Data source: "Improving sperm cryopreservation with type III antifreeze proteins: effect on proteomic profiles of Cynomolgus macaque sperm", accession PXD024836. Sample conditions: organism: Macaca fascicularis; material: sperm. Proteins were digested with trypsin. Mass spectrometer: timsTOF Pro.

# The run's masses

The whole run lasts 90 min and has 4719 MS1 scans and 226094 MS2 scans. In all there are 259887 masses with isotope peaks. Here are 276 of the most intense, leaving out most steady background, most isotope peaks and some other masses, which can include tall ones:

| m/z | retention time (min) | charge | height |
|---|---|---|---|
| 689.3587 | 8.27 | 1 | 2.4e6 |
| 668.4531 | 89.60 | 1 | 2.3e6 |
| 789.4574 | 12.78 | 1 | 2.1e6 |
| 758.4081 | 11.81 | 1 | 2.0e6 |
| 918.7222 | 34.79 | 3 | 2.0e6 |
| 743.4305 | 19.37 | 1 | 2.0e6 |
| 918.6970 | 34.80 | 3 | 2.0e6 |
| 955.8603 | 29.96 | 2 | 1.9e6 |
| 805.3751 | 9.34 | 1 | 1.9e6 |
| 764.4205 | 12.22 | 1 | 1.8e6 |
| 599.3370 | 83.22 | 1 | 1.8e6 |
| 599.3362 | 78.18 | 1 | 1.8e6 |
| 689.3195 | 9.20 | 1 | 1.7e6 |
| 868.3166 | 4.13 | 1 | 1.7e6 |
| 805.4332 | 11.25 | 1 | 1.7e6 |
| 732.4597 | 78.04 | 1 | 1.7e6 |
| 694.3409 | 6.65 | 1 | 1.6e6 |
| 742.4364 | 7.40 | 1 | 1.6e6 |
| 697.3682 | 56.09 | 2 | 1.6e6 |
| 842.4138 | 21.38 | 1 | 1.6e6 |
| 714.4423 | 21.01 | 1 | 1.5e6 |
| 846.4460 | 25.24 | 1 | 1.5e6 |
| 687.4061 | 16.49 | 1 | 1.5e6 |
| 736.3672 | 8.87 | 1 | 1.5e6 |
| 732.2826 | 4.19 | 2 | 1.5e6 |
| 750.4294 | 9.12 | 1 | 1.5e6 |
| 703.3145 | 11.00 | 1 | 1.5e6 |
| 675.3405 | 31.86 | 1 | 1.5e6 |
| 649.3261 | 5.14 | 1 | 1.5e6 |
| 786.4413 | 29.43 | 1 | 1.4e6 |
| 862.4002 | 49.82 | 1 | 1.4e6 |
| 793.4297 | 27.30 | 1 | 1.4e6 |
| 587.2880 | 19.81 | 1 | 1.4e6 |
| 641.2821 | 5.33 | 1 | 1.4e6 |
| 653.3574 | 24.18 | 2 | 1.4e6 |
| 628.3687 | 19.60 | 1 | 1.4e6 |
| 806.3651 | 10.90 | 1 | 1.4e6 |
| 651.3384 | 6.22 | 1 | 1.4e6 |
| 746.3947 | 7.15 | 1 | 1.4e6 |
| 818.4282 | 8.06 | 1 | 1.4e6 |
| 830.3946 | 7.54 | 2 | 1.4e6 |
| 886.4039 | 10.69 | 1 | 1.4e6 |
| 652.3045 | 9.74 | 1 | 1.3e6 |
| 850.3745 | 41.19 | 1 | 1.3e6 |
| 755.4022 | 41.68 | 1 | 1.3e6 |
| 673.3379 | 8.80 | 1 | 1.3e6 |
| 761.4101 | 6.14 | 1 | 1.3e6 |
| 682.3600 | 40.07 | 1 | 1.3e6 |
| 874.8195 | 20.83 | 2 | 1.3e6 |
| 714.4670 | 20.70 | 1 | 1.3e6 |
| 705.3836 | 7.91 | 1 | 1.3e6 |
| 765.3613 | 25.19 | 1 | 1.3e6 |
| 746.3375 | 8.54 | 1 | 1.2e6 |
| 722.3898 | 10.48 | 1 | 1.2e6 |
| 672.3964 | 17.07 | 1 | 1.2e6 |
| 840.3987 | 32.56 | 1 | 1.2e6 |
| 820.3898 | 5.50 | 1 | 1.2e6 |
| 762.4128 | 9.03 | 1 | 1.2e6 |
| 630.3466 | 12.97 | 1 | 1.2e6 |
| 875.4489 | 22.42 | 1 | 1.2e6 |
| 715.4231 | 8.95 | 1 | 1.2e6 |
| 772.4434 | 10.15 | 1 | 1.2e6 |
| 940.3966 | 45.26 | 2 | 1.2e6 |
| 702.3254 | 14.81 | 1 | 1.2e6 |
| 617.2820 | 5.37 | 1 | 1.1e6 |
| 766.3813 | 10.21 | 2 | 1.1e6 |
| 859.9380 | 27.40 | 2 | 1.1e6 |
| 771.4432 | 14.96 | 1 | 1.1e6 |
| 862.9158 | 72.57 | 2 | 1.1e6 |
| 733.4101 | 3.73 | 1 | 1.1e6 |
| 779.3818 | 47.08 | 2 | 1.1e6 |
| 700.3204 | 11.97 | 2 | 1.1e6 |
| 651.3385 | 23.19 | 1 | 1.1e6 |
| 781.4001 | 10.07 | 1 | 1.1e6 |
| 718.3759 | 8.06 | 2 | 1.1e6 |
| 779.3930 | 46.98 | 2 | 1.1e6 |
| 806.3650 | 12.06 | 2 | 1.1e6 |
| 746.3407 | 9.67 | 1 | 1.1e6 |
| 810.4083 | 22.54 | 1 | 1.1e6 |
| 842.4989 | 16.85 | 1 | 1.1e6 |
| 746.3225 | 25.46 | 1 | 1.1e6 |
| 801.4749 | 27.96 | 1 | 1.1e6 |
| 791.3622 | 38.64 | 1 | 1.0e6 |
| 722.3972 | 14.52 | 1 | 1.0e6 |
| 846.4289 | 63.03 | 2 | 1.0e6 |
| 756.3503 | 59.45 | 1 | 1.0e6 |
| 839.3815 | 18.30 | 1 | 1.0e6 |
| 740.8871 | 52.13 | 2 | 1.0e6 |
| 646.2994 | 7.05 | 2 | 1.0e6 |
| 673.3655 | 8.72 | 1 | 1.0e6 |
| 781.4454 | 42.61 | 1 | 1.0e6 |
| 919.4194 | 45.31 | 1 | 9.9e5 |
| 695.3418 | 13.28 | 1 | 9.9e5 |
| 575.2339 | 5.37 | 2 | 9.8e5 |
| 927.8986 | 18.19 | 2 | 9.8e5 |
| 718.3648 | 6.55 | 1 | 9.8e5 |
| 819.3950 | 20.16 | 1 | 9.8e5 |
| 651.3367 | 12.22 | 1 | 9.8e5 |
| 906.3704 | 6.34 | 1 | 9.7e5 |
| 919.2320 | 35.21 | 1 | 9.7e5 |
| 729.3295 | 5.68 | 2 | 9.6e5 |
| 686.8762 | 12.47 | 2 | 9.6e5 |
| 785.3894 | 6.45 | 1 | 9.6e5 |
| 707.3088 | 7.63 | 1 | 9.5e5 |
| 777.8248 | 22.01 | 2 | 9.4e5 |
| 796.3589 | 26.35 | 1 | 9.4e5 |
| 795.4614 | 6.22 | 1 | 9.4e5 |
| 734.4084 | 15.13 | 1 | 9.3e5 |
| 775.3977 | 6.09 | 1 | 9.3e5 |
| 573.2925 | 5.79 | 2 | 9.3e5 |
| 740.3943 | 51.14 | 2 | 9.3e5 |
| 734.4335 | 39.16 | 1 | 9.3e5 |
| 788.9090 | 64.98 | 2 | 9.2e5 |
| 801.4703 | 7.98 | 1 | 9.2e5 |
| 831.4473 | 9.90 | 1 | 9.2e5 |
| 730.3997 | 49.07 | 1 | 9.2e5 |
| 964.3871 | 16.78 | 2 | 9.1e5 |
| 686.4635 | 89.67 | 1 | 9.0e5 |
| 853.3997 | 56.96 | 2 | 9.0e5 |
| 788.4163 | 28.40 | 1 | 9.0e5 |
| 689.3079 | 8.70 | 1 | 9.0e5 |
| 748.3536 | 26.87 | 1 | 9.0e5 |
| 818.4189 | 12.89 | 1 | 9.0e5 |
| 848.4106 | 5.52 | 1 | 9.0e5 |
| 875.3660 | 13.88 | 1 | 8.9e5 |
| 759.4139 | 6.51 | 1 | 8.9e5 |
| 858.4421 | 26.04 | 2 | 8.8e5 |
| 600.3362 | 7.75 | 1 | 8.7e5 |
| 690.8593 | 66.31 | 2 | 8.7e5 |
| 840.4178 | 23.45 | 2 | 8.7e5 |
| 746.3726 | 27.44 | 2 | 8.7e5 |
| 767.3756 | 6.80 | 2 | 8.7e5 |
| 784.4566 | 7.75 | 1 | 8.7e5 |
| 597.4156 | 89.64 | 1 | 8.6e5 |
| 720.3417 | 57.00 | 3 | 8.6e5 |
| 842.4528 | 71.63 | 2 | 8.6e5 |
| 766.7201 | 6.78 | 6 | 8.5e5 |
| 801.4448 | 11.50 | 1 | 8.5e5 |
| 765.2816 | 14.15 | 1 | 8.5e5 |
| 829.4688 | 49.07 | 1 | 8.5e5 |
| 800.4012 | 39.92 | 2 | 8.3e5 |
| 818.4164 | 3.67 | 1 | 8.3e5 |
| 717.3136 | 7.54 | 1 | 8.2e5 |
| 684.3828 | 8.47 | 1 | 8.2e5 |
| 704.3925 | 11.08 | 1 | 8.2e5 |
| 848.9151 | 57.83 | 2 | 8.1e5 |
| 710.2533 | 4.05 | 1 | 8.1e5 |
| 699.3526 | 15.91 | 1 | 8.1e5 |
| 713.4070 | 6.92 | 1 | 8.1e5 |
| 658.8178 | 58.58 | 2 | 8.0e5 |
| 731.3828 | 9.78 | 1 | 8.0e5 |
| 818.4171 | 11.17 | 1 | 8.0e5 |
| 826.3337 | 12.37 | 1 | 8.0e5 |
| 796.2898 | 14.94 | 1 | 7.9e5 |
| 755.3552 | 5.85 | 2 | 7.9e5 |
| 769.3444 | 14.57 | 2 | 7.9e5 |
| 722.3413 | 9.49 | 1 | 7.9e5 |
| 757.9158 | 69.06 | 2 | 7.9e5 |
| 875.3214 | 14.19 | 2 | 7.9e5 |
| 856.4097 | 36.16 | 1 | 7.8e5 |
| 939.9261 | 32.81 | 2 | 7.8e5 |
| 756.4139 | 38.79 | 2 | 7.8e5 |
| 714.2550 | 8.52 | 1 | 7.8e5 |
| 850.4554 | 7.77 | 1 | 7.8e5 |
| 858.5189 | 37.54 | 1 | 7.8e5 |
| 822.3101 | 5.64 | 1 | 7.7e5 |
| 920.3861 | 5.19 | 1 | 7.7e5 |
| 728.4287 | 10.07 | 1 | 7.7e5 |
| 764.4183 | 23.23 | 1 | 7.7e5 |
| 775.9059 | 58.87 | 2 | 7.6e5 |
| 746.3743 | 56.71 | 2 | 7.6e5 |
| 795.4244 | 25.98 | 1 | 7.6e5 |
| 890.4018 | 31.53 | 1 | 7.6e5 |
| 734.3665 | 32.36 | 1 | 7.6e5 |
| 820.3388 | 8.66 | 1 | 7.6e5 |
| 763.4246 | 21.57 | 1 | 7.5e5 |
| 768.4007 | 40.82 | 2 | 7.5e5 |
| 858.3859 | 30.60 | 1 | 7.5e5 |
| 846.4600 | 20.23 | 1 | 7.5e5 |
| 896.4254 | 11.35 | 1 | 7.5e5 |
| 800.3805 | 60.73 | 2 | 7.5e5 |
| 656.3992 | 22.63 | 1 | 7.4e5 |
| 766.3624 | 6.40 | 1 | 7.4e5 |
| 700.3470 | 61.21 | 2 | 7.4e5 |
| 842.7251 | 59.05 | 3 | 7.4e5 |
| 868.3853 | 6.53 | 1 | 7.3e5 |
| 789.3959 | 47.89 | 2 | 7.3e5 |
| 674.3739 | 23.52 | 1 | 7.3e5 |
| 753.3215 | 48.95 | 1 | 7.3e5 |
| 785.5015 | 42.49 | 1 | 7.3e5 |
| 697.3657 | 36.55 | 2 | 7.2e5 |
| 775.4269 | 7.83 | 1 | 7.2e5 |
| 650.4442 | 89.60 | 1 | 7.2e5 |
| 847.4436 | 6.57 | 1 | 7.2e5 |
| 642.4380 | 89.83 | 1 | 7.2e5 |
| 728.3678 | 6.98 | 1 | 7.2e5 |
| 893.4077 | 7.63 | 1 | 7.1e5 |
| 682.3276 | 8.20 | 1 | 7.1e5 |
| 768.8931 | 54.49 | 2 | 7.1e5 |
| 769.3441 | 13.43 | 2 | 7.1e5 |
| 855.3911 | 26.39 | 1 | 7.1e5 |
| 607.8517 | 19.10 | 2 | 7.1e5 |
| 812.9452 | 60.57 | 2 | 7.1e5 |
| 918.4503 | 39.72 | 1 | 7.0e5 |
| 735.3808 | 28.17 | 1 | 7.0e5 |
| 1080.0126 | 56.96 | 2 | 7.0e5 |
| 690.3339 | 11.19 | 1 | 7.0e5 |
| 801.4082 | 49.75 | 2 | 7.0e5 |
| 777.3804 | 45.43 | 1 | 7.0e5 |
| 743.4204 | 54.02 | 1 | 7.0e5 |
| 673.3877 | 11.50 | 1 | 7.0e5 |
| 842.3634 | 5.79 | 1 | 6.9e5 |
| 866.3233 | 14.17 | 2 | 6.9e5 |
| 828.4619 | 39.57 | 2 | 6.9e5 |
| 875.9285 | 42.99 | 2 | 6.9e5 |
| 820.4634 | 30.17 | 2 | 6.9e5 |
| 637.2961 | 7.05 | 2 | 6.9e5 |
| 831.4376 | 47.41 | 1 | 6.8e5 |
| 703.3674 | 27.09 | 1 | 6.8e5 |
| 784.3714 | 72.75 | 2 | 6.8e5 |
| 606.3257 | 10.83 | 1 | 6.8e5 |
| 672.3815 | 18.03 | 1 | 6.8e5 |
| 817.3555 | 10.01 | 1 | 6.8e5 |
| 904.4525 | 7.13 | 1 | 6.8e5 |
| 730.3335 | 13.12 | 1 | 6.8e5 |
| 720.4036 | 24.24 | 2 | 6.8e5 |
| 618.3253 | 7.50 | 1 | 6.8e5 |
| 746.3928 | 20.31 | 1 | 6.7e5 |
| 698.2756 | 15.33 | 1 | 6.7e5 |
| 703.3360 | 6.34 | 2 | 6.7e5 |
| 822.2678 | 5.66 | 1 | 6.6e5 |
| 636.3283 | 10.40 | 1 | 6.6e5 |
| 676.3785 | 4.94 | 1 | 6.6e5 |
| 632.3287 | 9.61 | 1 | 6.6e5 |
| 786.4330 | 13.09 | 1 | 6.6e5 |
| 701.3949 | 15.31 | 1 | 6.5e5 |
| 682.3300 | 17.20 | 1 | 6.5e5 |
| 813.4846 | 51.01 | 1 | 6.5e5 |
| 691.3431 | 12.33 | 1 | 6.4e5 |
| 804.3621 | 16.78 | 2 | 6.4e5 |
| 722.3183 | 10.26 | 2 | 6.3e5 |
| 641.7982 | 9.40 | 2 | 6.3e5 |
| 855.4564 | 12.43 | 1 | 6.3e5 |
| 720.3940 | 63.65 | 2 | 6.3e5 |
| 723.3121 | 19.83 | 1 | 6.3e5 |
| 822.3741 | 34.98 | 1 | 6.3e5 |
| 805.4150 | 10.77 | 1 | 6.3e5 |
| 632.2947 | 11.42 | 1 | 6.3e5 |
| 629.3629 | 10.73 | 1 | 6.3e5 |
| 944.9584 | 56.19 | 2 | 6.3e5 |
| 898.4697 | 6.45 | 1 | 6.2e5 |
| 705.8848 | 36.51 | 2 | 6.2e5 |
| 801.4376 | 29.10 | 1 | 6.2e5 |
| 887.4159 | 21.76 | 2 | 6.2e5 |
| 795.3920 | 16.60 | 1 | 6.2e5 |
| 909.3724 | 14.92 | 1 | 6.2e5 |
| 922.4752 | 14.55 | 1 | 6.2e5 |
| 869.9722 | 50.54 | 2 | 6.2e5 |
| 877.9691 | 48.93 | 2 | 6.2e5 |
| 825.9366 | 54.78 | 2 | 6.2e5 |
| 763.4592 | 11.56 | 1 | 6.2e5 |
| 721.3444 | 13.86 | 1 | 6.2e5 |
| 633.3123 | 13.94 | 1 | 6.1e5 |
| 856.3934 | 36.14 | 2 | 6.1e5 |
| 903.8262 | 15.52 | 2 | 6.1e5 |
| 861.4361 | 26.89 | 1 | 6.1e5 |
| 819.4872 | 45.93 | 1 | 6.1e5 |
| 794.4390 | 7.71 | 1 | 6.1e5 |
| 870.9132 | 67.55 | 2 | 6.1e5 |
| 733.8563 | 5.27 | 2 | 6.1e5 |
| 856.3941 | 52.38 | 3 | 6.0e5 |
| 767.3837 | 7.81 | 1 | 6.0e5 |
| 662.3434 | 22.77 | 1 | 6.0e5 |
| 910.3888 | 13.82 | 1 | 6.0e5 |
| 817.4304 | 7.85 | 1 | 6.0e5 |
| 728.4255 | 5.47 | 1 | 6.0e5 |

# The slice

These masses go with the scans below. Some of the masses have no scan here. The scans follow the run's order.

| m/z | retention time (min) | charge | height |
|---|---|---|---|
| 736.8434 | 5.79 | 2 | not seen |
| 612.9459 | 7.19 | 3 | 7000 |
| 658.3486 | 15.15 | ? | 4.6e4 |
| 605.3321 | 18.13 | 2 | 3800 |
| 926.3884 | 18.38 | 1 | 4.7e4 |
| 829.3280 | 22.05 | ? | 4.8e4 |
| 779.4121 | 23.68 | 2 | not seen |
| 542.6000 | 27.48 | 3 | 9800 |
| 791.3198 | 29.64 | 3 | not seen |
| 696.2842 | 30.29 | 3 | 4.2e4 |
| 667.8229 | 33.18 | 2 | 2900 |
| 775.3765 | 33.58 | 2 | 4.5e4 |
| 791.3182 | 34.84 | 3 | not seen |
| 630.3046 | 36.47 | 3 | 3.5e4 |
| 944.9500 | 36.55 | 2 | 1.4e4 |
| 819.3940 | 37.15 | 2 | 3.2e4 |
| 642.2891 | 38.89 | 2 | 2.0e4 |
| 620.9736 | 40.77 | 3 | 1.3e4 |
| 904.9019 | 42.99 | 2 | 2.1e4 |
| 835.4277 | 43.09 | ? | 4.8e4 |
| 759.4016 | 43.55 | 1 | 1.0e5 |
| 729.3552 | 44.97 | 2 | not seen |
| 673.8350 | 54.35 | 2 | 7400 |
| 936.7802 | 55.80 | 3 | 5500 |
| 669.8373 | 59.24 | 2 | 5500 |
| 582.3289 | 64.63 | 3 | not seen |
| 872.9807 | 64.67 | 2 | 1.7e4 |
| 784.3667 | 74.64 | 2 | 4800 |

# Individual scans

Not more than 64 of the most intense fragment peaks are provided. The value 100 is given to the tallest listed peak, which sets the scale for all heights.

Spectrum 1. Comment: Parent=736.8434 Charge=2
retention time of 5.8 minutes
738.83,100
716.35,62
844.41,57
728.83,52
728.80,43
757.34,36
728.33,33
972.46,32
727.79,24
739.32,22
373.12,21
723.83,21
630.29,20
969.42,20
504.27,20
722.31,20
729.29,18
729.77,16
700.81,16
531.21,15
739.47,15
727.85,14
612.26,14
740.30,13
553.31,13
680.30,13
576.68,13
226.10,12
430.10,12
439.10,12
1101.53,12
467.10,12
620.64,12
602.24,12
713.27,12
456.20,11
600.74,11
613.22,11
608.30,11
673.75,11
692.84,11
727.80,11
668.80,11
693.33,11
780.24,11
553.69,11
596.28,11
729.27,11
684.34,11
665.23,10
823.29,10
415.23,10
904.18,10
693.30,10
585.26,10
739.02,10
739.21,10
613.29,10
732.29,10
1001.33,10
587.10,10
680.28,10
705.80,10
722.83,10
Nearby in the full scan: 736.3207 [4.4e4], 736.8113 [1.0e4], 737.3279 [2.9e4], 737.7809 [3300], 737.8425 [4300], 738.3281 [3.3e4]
Possible peptides: {"KDEQQQPDLSER": "probable, 90%"}
Peak labels: 504.27: y4 | 585.26: b10(2+) | 612.26: b5-NH3 | 716.35: y6 | 727.85: parent-H2O(2+) | 728.33: parent-NH3(2+) | 728.83: parent-NH3(2+) isotope | 739.32: b6-H2O | 740.30: b6-NH3 | 757.34: b6 | 844.41: y7 | 969.42: b8 | 972.46: y8

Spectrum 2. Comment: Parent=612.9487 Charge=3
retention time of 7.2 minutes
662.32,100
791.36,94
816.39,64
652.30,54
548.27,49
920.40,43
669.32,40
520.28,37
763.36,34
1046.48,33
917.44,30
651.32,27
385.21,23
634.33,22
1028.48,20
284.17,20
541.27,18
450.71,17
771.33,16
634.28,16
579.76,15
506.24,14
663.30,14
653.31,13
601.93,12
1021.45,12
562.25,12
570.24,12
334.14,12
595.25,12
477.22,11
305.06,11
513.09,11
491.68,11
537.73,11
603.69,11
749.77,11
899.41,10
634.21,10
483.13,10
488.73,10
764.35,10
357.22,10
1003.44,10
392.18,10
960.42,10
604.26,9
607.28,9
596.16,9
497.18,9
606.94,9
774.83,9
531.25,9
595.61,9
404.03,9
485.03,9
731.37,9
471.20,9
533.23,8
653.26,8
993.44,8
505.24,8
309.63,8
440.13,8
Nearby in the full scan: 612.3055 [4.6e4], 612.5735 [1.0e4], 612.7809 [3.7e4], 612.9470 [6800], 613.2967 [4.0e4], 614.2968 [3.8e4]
Possible peptides: {"REVYNEETFQQEHK": "confident, 99%"}
Peak labels: 284.17: y2 | 357.22: a3 | 385.21: b3 | 450.71: y7-NH3(2+) | 505.24: int. TFQQ | 520.28: a4 | 531.25: b4-NH3 | 533.23: int. FQQE | 541.27: y4 | 548.27: b4 | 606.94: parent-H2O(3+) | 634.33: a5 | 651.32: y5-H2O | 652.30: y5-NH3 | 662.32: b5 | 669.32: y5 | 763.36: a6 | 791.36: b6 | 816.39: y6 | 917.44: y7 | 920.40: b7 | 1003.44: b8-H2O | 1021.45: b8 | 1046.48: y8

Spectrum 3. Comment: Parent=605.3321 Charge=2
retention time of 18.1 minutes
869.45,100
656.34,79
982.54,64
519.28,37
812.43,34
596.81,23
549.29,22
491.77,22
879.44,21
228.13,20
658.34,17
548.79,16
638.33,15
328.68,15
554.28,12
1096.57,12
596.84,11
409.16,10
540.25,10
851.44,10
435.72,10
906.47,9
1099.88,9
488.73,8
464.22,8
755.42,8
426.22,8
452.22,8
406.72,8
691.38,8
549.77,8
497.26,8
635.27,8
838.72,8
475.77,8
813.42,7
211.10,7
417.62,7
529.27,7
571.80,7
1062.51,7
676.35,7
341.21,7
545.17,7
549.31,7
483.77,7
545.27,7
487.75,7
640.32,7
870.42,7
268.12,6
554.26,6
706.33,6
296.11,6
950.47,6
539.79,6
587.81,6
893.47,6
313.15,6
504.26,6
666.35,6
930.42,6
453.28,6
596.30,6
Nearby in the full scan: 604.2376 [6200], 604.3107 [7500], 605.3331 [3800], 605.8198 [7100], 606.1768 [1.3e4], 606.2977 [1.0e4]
Possible peptides: {"LNLGGVHTTAAR": "confident, 99%"}
Peak labels: 228.13: b2 | 328.68: y6(2+) | 341.21: b3 | 406.72: y8(2+) | 426.22: y9-H2O(2+) | 491.77: y10(2+) | 519.28: y5 | 539.79: y11-H2O(2+) | 548.79: y11(2+) | 596.81: parent-NH3(2+) | 638.33: y6-H2O | 656.34: y6 | 691.38: b7 | 755.42: y7 | 812.43: y8 | 851.44: y9-H2O | 869.45: y9 | 893.47: b9 | 982.54: y10 | 1096.57: y11

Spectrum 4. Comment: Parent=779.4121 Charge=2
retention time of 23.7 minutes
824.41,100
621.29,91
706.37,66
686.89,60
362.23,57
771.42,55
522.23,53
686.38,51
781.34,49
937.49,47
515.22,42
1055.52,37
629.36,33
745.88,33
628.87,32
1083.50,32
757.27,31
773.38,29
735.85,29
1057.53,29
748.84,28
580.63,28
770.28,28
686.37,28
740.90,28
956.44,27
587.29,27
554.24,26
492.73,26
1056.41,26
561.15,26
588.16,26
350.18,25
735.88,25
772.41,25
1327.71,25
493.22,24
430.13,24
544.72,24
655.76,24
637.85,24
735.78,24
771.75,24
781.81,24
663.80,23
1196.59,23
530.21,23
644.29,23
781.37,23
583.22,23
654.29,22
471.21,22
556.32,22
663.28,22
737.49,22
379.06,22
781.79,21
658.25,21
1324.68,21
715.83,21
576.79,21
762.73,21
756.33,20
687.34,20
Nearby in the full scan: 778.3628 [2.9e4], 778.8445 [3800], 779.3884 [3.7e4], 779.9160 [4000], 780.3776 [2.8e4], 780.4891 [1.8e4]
Possible peptides: {"ADDGRPFPQVIKSK": "confident, 99%"}
Peak labels: 362.23: y3 | 492.73: b9(2+) | 515.22: b5 | 628.87: y11(2+) | 686.38: y12(2+) | 686.89: y12(2+) isotope | 706.37: b13(2+) | 1083.50: b10 | 1196.59: b11 | 1324.68: b12

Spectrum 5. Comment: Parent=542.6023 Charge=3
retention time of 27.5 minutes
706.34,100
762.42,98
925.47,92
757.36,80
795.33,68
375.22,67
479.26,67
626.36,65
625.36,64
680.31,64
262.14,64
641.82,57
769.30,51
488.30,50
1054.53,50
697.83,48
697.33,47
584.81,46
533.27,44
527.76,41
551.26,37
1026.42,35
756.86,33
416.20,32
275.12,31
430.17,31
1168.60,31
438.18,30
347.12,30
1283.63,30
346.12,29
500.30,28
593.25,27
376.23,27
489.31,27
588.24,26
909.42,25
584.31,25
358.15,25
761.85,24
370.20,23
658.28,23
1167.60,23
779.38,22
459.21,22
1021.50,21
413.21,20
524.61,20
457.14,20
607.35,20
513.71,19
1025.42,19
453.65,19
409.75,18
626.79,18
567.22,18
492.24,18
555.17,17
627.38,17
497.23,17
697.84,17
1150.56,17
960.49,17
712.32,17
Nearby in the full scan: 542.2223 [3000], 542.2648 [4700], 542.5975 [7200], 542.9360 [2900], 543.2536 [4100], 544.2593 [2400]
Possible peptides: {"LTEDLEYHHLLDK": "confident, 99%"}
Peak labels: 262.14: y2 | 346.12: int. TED | 375.22: y3 | 430.17: int. EYH | 438.18: int. YHH | 459.21: b4 | 479.26: int. HLLD | 488.30: y4 | 527.76: y8(2+) | 584.31: y9(2+) | 607.35: y5-H2O | 625.36: y5 | 641.82: y10(2+) | 697.33: y11-H2O(2+) | 697.83: y11-NH3(2+) | 706.34: y11(2+) | 756.86: y12(2+) | 762.42: y6 | 925.47: y7 | 1054.53: y8 | 1150.56: y9-NH3 | 1167.60: y9 | 1168.60: y9 isotope

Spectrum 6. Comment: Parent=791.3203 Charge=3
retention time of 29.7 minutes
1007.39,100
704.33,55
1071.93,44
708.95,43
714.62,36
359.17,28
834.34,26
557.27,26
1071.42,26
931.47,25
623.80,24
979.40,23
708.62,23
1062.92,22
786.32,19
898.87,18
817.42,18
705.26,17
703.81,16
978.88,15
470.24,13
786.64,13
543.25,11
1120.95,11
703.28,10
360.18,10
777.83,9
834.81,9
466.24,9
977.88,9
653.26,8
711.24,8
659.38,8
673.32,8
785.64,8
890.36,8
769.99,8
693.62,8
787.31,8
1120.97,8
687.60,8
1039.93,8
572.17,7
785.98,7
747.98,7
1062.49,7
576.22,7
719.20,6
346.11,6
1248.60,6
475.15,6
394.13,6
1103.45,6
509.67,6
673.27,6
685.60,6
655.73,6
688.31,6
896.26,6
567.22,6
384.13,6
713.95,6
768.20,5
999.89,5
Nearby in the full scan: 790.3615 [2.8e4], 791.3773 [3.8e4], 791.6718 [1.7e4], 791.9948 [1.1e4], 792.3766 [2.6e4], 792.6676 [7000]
Possible peptides: {"MVQGC(cam)ENM(ox)C(cam)PSMNLFSHGTR": "confident, 99%"}
Peak labels: 346.11: int. QGC(cam) | 359.17: b3 | 466.24: y8(2+) | 470.24: y4 | 543.25: int. PSMNL | 557.27: y5 | 576.22: b5 | 623.80: y11(2+) | 703.81: y12(2+) | 704.33: y6 | 705.26: b6 | 714.62: y18(3+) | 769.99: parent-CH4SO(3+) | 785.64: parent-NH3(3+) | 817.42: y7 | 834.34: y14(2+) | 890.36: y15-NH3(2+) | 898.87: y15(2+) | 931.47: y8 | 978.88: y16(2+) | 1007.39: y17(2+) | 1062.49: y9 | 1062.92: y18-NH3(2+) | 1071.42: y18(2+) | 1071.93: y18(2+) isotope | 1120.97: y19(2+)

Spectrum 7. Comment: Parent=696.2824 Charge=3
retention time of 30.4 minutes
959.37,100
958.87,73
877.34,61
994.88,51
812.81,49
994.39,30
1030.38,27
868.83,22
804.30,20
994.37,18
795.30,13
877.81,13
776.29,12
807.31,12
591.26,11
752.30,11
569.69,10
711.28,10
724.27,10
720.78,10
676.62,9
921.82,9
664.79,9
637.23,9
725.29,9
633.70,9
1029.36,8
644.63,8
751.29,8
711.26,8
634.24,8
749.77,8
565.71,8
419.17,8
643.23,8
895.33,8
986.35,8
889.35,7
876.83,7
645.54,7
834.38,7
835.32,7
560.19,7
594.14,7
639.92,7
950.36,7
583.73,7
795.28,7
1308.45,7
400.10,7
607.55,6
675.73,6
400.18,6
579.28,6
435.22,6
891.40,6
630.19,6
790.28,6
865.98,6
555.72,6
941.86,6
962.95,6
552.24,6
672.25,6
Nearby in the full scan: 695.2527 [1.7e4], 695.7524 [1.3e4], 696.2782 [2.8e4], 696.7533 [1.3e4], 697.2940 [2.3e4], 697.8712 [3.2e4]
Possible peptides: {"VAYEGQSWHDYC(cam)FHC(cam)K": "probable, 90%"}
Peak labels: 583.73: y8(2+) | 591.26: y4 | 711.28: y10-H2O(2+) | 751.29: y5 | 804.30: y12-NH3(2+) | 812.81: y12(2+) | 868.83: y13-NH3(2+) | 877.34: y13(2+) | 950.36: y14-NH3(2+) | 958.87: y14(2+) | 959.37: y14(2+) isotope | 994.39: y15(2+) | 994.88: y15(2+) isotope | 1029.36: y7

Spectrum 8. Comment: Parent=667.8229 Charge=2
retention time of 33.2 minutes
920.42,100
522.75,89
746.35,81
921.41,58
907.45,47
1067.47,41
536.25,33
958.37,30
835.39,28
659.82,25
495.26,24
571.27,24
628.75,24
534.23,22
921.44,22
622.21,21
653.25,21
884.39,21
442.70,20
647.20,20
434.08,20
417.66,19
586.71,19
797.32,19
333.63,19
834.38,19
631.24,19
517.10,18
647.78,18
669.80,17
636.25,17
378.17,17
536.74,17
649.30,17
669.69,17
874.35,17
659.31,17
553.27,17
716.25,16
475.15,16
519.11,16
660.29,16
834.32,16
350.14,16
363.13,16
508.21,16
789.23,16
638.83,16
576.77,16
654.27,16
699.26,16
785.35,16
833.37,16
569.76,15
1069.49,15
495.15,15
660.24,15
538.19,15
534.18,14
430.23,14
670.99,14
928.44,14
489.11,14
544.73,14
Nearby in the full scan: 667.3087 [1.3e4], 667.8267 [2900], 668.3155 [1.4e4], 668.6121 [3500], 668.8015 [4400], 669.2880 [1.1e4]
Possible peptides: {"PGIFSSPVC(cam)TNR": "possible, 50%"}
Peak labels: 649.30: y5 | 659.31: parent-NH3(2+) | 746.35: y6 | 920.42: y8 | 1067.47: y9

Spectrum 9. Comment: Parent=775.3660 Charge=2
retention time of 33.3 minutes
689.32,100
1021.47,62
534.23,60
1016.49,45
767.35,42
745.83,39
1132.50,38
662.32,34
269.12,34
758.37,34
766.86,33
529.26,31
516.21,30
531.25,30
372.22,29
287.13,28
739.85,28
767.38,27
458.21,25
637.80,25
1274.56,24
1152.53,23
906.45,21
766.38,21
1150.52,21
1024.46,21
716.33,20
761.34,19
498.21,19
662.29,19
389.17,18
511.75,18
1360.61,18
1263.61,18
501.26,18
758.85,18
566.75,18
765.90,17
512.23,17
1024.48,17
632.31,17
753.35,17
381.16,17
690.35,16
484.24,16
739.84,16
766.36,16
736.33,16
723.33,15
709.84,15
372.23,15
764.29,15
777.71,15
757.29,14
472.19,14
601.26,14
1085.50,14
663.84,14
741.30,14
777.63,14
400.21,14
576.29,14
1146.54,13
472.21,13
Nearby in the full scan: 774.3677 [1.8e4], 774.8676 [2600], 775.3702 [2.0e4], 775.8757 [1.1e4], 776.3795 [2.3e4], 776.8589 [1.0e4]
Possible peptides: {"ATNLEDMLKEEEK": "confident, 99%"}
Peak labels: 269.12: b3-H2O | 287.13: b3 | 372.22: a4 | 400.21: b4 | 501.26: a5 | 512.23: b5-NH3 | 516.21: y4-H2O | 529.26: b5 | 534.23: y4 | 566.75: y9-H2O(2+) | 632.31: y10(2+) | 637.80: b11(2+) | 662.32: y5 | 689.32: y11(2+) | 739.85: y12(2+) | 758.37: y6-NH3 | 766.38: parent-H2O(2+) | 766.86: parent-NH3(2+) | 906.45: y7 | 1016.49: b9 | 1021.47: y8 | 1132.50: y9-H2O | 1150.52: y9 | 1263.61: y10 | 1274.56: b11 | 1360.61: y11-NH3

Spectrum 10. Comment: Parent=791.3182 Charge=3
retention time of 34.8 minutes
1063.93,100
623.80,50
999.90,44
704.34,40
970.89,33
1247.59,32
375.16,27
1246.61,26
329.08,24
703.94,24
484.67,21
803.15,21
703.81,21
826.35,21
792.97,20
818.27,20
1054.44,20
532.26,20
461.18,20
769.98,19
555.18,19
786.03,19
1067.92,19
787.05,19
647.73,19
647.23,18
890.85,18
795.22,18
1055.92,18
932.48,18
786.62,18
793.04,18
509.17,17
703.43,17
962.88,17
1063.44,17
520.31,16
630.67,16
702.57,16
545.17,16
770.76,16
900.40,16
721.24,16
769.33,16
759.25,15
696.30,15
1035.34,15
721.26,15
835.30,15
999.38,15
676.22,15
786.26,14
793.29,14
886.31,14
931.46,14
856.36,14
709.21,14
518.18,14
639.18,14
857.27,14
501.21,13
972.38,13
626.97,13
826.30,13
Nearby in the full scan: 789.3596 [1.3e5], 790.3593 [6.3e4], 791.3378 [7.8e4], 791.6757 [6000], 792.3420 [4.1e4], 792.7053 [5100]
The same precursor as scan 6, but 5 min later. A modification may sit on another residue here, which would move the fragments between the two sites. Shared peaks include scan 6's y6, y8, y11(2+) and y12(2+).
Possible peptides: {"M(ox)VQGC(cam)ENMC(cam)PSMNLFSHGTR": "probable, 90%"}
Peak labels: 375.16: b3 | 623.80: y11(2+) | 703.81: y12(2+) | 704.34: y6 | 721.26: b6 | 769.33: y13(2+) | 769.98: parent-CH4SO(3+) | 818.27: b7-NH3 | 826.35: y14(2+) | 835.30: b7 | 931.46: y8 | 970.89: y16(2+) | 999.38: y17(2+) | 1054.44: y18-H2O(2+) | 1063.44: y18(2+) | 1246.61: y11

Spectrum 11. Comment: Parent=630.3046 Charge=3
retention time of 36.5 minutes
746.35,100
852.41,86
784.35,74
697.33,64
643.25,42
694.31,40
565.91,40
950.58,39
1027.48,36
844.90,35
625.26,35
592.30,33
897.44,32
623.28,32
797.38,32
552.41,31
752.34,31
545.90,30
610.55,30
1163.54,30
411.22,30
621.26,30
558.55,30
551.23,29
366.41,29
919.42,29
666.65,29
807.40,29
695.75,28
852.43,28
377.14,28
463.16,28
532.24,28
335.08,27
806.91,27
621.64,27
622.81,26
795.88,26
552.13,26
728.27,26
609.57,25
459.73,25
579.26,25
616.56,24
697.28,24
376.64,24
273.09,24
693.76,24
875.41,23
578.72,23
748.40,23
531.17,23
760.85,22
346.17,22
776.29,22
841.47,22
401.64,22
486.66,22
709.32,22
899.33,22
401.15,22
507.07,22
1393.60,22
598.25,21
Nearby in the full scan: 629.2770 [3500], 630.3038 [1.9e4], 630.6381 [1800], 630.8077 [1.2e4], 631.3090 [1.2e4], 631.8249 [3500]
Possible peptides: {"GQLVVDNHEISVYQC(cam)K": "probable, 90%"}
Peak labels: 598.25: y4 | 697.33: y5 | 746.35: y12(2+) | 784.35: y6 | 795.88: y13(2+) | 852.43: y14(2+) | 897.44: y7 | 1163.54: y9

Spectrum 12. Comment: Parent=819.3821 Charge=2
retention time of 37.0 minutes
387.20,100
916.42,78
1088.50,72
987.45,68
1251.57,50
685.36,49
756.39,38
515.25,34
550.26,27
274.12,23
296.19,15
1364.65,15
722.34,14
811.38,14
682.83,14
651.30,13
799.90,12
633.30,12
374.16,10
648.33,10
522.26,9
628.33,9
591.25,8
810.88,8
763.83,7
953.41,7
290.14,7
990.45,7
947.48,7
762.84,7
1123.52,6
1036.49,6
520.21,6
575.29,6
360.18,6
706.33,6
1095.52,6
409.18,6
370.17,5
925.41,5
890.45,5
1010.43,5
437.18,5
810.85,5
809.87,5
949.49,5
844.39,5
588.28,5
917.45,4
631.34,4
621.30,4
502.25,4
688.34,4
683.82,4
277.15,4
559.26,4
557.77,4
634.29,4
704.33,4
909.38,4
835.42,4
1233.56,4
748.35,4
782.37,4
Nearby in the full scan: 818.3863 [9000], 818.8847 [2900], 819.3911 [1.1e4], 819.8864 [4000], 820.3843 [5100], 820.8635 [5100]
Possible peptides: {"LC(cam)LYTAC(cam)AGIQPDR": "confident, 99%"}
Peak labels: 274.12: b2 | 277.15: int. LY | 290.14: y2 | 370.17: y3-NH3 | 387.20: y3 | 515.25: y4 | 522.26: a4 | 550.26: b4 | 628.33: y5 | 633.30: b5-H2O | 651.30: b5 | 682.83: y12(2+) | 685.36: y6 | 704.33: b6-H2O | 722.34: b6 | 756.39: y7 | 762.84: y13(2+) | 810.88: parent-NH3(2+) | 811.38: parent-NH3(2+) isotope | 916.42: y8 | 925.41: a8 | 953.41: b8 | 987.45: y9 | 1010.43: b9 | 1088.50: y10 | 1095.52: a10 | 1123.52: b10 | 1233.56: b11-H2O | 1251.57: b11 | 1364.65: y12

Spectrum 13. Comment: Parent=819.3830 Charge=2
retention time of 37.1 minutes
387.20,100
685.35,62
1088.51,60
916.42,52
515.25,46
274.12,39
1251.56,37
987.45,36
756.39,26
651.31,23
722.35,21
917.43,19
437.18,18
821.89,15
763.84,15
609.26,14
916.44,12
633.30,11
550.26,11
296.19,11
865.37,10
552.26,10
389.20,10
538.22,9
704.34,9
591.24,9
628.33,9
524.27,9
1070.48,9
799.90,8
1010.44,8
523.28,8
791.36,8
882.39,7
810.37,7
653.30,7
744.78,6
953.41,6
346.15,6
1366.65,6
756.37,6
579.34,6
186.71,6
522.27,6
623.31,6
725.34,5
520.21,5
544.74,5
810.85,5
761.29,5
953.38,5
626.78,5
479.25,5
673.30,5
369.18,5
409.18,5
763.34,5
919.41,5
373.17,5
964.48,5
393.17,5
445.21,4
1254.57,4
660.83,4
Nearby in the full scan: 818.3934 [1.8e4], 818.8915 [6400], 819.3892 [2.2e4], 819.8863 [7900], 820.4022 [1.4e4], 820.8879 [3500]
Same precursor as scan 12 and at about the same time. The peaks in common include scan 12's y3, y4, y5, y6, y7, y8, y9 and y10.
Possible peptides: {"LC(cam)LYTAC(cam)AGIQPDR": "confident, 99%"}
Peak labels: 274.12: b2 | 369.18: y3-H2O | 387.20: y3 | 437.18: int. C(cam)LY | 515.25: y4 | 522.27: a4 | 538.22: int. C(cam)LYT | 550.26: b4 | 623.31: a5 | 628.33: y5 | 633.30: b5-H2O | 651.31: b5 | 685.35: y6 | 704.34: b6-H2O | 722.35: b6 | 756.39: y7 | 810.37: parent-H2O(2+) | 916.42: y8 | 953.41: b8 | 987.45: y9 | 1010.44: b9 | 1070.48: y10-H2O | 1088.51: y10 | 1251.56: b11

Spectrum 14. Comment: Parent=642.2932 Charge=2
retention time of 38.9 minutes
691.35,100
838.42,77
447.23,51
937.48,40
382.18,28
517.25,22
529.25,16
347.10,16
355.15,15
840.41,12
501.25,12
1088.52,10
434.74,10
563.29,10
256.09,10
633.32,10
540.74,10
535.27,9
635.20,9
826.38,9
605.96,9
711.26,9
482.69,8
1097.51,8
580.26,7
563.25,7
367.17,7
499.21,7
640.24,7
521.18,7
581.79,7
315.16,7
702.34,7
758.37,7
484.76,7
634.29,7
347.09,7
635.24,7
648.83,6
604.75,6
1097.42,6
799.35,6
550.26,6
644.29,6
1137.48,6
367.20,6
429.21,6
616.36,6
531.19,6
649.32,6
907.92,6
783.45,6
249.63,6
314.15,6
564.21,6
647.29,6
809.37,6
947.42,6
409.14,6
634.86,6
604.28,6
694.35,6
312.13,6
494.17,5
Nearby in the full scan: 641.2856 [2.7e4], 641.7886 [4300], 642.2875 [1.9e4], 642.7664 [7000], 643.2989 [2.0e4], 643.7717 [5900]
Possible peptides: {"GEC(cam)VFPFHYK": "confident, 99%"}
Peak labels: 347.10: b3 | 382.18: int. PFH | 447.23: y3 | 540.74: y8-NH3(2+) | 691.35: y5 | 838.42: y6 | 937.48: y7 | 1097.51: y8 | 1137.48: b9

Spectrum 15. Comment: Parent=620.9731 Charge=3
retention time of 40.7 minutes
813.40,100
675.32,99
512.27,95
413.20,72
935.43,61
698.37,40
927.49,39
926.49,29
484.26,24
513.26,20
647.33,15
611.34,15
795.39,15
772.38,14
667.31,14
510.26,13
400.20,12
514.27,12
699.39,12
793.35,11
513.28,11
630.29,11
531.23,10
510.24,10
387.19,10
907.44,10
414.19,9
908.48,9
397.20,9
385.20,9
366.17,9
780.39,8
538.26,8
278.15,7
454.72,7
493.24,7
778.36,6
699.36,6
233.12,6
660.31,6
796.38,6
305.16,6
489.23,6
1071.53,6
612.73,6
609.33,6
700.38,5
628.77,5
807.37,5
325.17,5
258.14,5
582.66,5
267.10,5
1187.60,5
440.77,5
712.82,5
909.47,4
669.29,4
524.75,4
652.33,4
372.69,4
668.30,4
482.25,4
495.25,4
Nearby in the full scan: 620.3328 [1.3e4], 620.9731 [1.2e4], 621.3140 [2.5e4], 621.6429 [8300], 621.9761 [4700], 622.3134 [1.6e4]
Possible peptides: {"GAFHVYPYLDSVVHEK": "probable, 90%"}
Peak labels: 258.14: y2-H2O | 267.10: int. HE | 366.17: int. VHE | 413.20: y3 | 489.23: int. PYLD | 495.25: y4-NH3 | 512.27: b5 | 524.75: b9(2+) | 611.34: y5 | 647.33: a6 | 675.32: b6 | 698.37: y6 | 772.38: b7 | 795.39: y7-H2O | 796.38: y7-NH3 | 813.40: y7 | 907.44: a8 | 908.48: y8-H2O | 909.47: y8-NH3 | 926.49: y8 | 935.43: b8 | 1071.53: y9-H2O

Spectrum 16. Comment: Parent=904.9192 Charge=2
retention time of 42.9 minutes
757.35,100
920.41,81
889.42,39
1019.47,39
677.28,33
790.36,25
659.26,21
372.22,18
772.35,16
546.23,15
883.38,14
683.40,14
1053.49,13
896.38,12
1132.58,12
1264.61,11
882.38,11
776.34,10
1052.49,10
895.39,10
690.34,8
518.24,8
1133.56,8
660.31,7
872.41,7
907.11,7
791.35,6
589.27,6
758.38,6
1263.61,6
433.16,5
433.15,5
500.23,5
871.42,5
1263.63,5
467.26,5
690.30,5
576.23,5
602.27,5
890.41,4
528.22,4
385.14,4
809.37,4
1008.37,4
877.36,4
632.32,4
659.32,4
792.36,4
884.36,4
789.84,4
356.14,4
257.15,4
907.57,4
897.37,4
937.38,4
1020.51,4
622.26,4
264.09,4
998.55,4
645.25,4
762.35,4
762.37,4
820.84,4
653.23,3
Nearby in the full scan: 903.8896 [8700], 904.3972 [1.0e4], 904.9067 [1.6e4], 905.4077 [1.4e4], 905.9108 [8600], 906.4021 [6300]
Possible peptides: {"TSEDIMLVYPAGDQNR": "confident, 99%"}
Peak labels: 433.16: b4 | 528.22: b5-H2O | 546.23: b5 | 589.27: y5 | 632.32: y11(2+) | 659.26: b6-H2O | 660.31: y6 | 677.28: b6 | 757.35: y7 | 772.35: b7-H2O | 790.36: b7 | 871.42: b8-H2O | 889.42: b8 | 920.41: y8 | 1019.47: y9 | 1052.49: b9 | 1053.49: b9 isotope | 1132.58: y10 | 1263.61: y11

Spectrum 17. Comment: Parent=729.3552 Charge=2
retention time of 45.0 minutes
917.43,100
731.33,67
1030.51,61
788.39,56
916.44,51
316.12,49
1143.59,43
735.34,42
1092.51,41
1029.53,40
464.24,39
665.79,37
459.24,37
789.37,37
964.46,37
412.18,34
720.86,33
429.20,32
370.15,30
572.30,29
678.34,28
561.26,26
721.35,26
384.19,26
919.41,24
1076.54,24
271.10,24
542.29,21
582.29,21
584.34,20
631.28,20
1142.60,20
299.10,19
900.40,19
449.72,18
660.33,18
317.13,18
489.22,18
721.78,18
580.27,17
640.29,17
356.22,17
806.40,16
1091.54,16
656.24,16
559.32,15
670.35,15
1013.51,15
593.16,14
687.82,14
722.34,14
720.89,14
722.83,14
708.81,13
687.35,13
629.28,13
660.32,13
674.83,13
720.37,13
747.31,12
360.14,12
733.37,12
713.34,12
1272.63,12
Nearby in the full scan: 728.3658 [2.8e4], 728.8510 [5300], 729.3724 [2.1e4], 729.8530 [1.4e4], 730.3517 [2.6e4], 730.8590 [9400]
Possible peptides: {"WELLQQMN(-nh3)VGTR": "unlikely, 30%"}
Peak labels: 316.12: b2 | 429.20: b3 | 449.72: y8-H2O(2+) | 542.29: b4 | 660.32: y6 | 670.35: b5 | 720.37: parent-H2O(2+) | 720.86: parent-NH3(2+) | 916.44: y8 | 1029.53: y9 | 1142.60: y10

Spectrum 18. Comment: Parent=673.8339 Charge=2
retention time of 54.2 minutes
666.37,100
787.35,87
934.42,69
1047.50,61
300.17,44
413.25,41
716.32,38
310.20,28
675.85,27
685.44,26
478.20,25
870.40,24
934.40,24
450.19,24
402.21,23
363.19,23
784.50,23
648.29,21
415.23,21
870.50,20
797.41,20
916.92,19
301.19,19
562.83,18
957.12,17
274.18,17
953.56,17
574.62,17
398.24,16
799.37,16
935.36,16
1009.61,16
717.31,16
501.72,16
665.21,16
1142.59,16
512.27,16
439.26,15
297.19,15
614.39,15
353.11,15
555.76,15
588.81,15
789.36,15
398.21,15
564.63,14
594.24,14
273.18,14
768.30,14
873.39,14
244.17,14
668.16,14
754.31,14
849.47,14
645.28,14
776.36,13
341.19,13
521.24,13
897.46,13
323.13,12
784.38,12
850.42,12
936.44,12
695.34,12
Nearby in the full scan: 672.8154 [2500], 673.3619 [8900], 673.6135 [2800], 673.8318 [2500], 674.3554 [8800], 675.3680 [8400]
Possible peptides: {"LWLFAADN(deam)GNPK": "probable, 95%"}
Peak labels: 244.17: y2 | 300.17: b2 | 341.19: y3-NH3 | 398.21: y4-NH3 | 415.23: y4 | 645.28: y6 | 716.32: y7 | 787.35: y8 | 934.42: y9 | 1047.50: y10

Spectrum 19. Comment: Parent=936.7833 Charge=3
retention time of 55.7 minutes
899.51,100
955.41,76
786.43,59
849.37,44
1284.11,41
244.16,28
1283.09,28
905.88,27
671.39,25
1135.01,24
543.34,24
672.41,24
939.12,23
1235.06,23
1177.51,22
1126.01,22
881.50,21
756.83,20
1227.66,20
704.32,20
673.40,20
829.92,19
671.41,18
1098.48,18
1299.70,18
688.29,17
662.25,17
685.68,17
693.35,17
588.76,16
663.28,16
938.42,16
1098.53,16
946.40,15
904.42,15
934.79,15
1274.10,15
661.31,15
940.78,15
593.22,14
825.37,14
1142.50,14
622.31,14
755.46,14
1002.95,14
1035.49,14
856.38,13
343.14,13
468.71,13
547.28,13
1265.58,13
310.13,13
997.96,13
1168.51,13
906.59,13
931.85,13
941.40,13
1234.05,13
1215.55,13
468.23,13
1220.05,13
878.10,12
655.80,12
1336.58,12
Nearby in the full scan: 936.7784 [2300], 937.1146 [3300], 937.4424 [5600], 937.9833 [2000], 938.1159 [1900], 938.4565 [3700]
Possible peptides: {"KTEGSTGTSSVDWSSADNVLDGASLVPK": "probable, 90%"}
Peak labels: 244.16: y2 | 468.71: b10(2+) | 543.34: y5 | 661.31: b7 | 671.41: y7 | 693.35: y14(2+) | 786.43: y8 | 829.92: y16(2+) | 849.37: b9 | 881.50: y9-H2O | 899.51: y9 | 905.88: b18(2+) | 946.40: b19-H2O(2+) | 955.41: b19(2+) | 1002.95: b20-H2O(2+) | 1035.49: b11 | 1168.51: b24-NH3(2+) | 1227.66: y12 | 1274.10: b26-H2O(2+) | 1283.09: b26(2+) | 1336.58: b13

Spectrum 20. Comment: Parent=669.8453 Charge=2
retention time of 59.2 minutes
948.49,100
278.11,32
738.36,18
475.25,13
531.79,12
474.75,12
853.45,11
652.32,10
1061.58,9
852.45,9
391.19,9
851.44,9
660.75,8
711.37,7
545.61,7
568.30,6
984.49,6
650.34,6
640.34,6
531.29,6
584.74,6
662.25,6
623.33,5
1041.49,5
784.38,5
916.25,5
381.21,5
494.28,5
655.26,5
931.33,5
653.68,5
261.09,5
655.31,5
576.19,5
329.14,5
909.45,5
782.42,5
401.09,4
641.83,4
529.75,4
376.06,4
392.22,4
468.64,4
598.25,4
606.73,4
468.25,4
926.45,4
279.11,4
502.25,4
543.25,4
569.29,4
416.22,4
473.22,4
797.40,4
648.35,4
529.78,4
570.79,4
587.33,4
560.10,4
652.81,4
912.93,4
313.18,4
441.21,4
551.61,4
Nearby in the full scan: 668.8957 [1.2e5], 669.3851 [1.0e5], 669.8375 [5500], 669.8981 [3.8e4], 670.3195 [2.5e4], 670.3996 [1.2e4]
Possible peptides: {"YNLPIDELSFK": "confident, 99%"}
Peak labels: 261.09: b2-NH3 | 278.11: b2 | 381.21: y3 | 391.19: b3 | 474.75: y8(2+) | 475.25: y8(2+) isotope | 531.29: y9(2+) | 623.33: y5 | 738.36: y6 | 851.44: y7 | 852.45: y7 isotope | 948.49: y8 | 1061.58: y9

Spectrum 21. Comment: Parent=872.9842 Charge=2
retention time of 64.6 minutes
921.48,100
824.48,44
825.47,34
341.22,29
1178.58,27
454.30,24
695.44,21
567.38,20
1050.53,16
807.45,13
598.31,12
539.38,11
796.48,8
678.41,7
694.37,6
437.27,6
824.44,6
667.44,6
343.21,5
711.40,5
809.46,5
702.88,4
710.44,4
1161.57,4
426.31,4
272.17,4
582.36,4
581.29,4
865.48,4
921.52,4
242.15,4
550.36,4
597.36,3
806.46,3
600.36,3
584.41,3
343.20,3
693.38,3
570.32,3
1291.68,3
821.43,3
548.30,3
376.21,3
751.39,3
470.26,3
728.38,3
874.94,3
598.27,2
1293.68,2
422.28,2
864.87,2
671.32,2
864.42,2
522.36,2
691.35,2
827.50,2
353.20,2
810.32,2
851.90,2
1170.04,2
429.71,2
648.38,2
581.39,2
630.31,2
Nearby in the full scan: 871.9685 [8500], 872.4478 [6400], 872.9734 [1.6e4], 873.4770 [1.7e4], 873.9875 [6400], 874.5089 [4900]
Possible peptides: {"LINLLQEPPPTWAPR": "confident, 99%"}
Peak labels: 242.15: int. LQ | 272.17: y2 | 341.22: b3 | 343.20: y3 | 426.31: a4 | 437.27: b4-NH3 | 454.30: b4 | 550.36: b5-NH3 | 567.38: b5 | 667.44: a6 | 678.41: b6-NH3 | 694.37: y12-NH3(2+) | 695.44: b6 | 702.88: y12(2+) | 751.39: y13-NH3(2+) | 807.45: b7-NH3 | 824.44: y7 | 824.48: b7 | 921.48: y8 | 1050.53: y9 | 1161.57: y10-NH3 | 1178.58: y10 | 1291.68: y11

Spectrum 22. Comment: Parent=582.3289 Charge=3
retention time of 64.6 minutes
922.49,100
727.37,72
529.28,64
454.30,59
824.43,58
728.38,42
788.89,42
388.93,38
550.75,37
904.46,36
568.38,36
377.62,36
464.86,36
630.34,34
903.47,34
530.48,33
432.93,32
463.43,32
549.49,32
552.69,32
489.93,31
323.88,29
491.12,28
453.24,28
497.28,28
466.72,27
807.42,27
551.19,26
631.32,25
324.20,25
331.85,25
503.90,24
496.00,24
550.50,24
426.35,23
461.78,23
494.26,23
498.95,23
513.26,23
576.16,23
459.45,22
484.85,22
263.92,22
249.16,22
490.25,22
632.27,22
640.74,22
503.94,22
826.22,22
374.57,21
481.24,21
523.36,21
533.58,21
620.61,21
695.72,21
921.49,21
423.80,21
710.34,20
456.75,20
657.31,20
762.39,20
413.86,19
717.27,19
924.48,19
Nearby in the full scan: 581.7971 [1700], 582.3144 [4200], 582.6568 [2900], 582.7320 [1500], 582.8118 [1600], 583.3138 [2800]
Same neutral mass as scan 21, in a different charge state and at about the same time. Shared peaks include that scan's b4, y7 and y8.
Possible peptides: {"LINLLQEPPPTWAPR": "probable, 90%"}
Peak labels: 454.30: b4 | 529.28: y4 | 630.34: y5 | 807.42: y7-NH3 | 824.43: y7 | 903.47: y8-H2O | 904.46: y8-NH3 | 921.49: y8

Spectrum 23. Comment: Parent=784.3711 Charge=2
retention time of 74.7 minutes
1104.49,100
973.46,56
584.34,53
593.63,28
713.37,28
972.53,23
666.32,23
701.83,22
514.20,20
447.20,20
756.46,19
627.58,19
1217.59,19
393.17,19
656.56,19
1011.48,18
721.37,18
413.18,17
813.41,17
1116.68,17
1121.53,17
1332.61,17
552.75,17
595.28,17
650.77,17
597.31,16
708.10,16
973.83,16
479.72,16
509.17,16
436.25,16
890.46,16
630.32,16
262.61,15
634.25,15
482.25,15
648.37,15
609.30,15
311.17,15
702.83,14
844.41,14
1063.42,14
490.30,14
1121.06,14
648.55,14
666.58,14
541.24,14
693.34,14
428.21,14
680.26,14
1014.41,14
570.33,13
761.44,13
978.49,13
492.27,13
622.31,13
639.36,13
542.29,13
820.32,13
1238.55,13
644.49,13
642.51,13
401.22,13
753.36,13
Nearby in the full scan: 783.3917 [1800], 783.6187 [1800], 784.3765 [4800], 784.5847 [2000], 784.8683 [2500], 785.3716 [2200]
Possible peptides: {"KDVLQEMEMLNAF": "confident, 99%"}
Peak labels: 552.75: b9(2+) | 584.34: b5 | 595.28: y5 | 609.30: b10(2+) | 666.32: b11(2+) | 701.83: b12(2+) | 713.37: b6 | 844.41: b7 | 973.46: b8 | 1104.49: b9 | 1217.59: b10

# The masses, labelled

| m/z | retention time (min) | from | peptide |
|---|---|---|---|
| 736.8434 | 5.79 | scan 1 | KDEQQQPDLSER |
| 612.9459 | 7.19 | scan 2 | REVYNEETFQQEHK |
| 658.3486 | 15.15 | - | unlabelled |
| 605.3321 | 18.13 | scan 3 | LNLGGVHTTAAR |
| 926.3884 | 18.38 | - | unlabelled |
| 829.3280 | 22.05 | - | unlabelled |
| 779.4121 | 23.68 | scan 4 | ADDGRPFPQVIKSK |
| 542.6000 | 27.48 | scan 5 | LTEDLEYHHLLDK |
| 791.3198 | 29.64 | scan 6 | MVQGC(cam)ENM(ox)C(cam)PSMNLFSHGTR |
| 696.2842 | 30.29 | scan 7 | VAYEGQSWHDYC(cam)FHC(cam)K |
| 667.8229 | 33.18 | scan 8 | PGIFSSPVC(cam)TNR (uncertain) |
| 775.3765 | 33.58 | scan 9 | ATNLEDMLKEEEK |
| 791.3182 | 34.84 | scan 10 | M(ox)VQGC(cam)ENMC(cam)PSMNLFSHGTR |
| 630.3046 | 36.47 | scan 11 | GQLVVDNHEISVYQC(cam)K |
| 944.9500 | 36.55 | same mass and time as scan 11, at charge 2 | GQLVVDNHEISVYQC(cam)K |
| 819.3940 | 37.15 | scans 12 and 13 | LC(cam)LYTAC(cam)AGIQPDR |
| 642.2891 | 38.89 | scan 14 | GEC(cam)VFPFHYK |
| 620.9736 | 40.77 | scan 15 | GAFHVYPYLDSVVHEK |
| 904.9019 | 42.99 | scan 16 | TSEDIMLVYPAGDQNR |
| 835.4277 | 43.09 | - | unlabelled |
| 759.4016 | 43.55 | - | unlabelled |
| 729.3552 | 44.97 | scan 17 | WELLQQMN(-nh3)VGTR (only a guess) |
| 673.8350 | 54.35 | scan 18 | LWLFAADN(deam)GNPK |
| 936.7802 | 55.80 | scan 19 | KTEGSTGTSSVDWSSADNVLDGASLVPK |
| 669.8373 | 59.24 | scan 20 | YNLPIDELSFK |
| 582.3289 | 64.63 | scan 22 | LINLLQEPPPTWAPR |
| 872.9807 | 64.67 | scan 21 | LINLLQEPPPTWAPR |
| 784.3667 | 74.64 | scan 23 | KDVLQEMEMLNAF |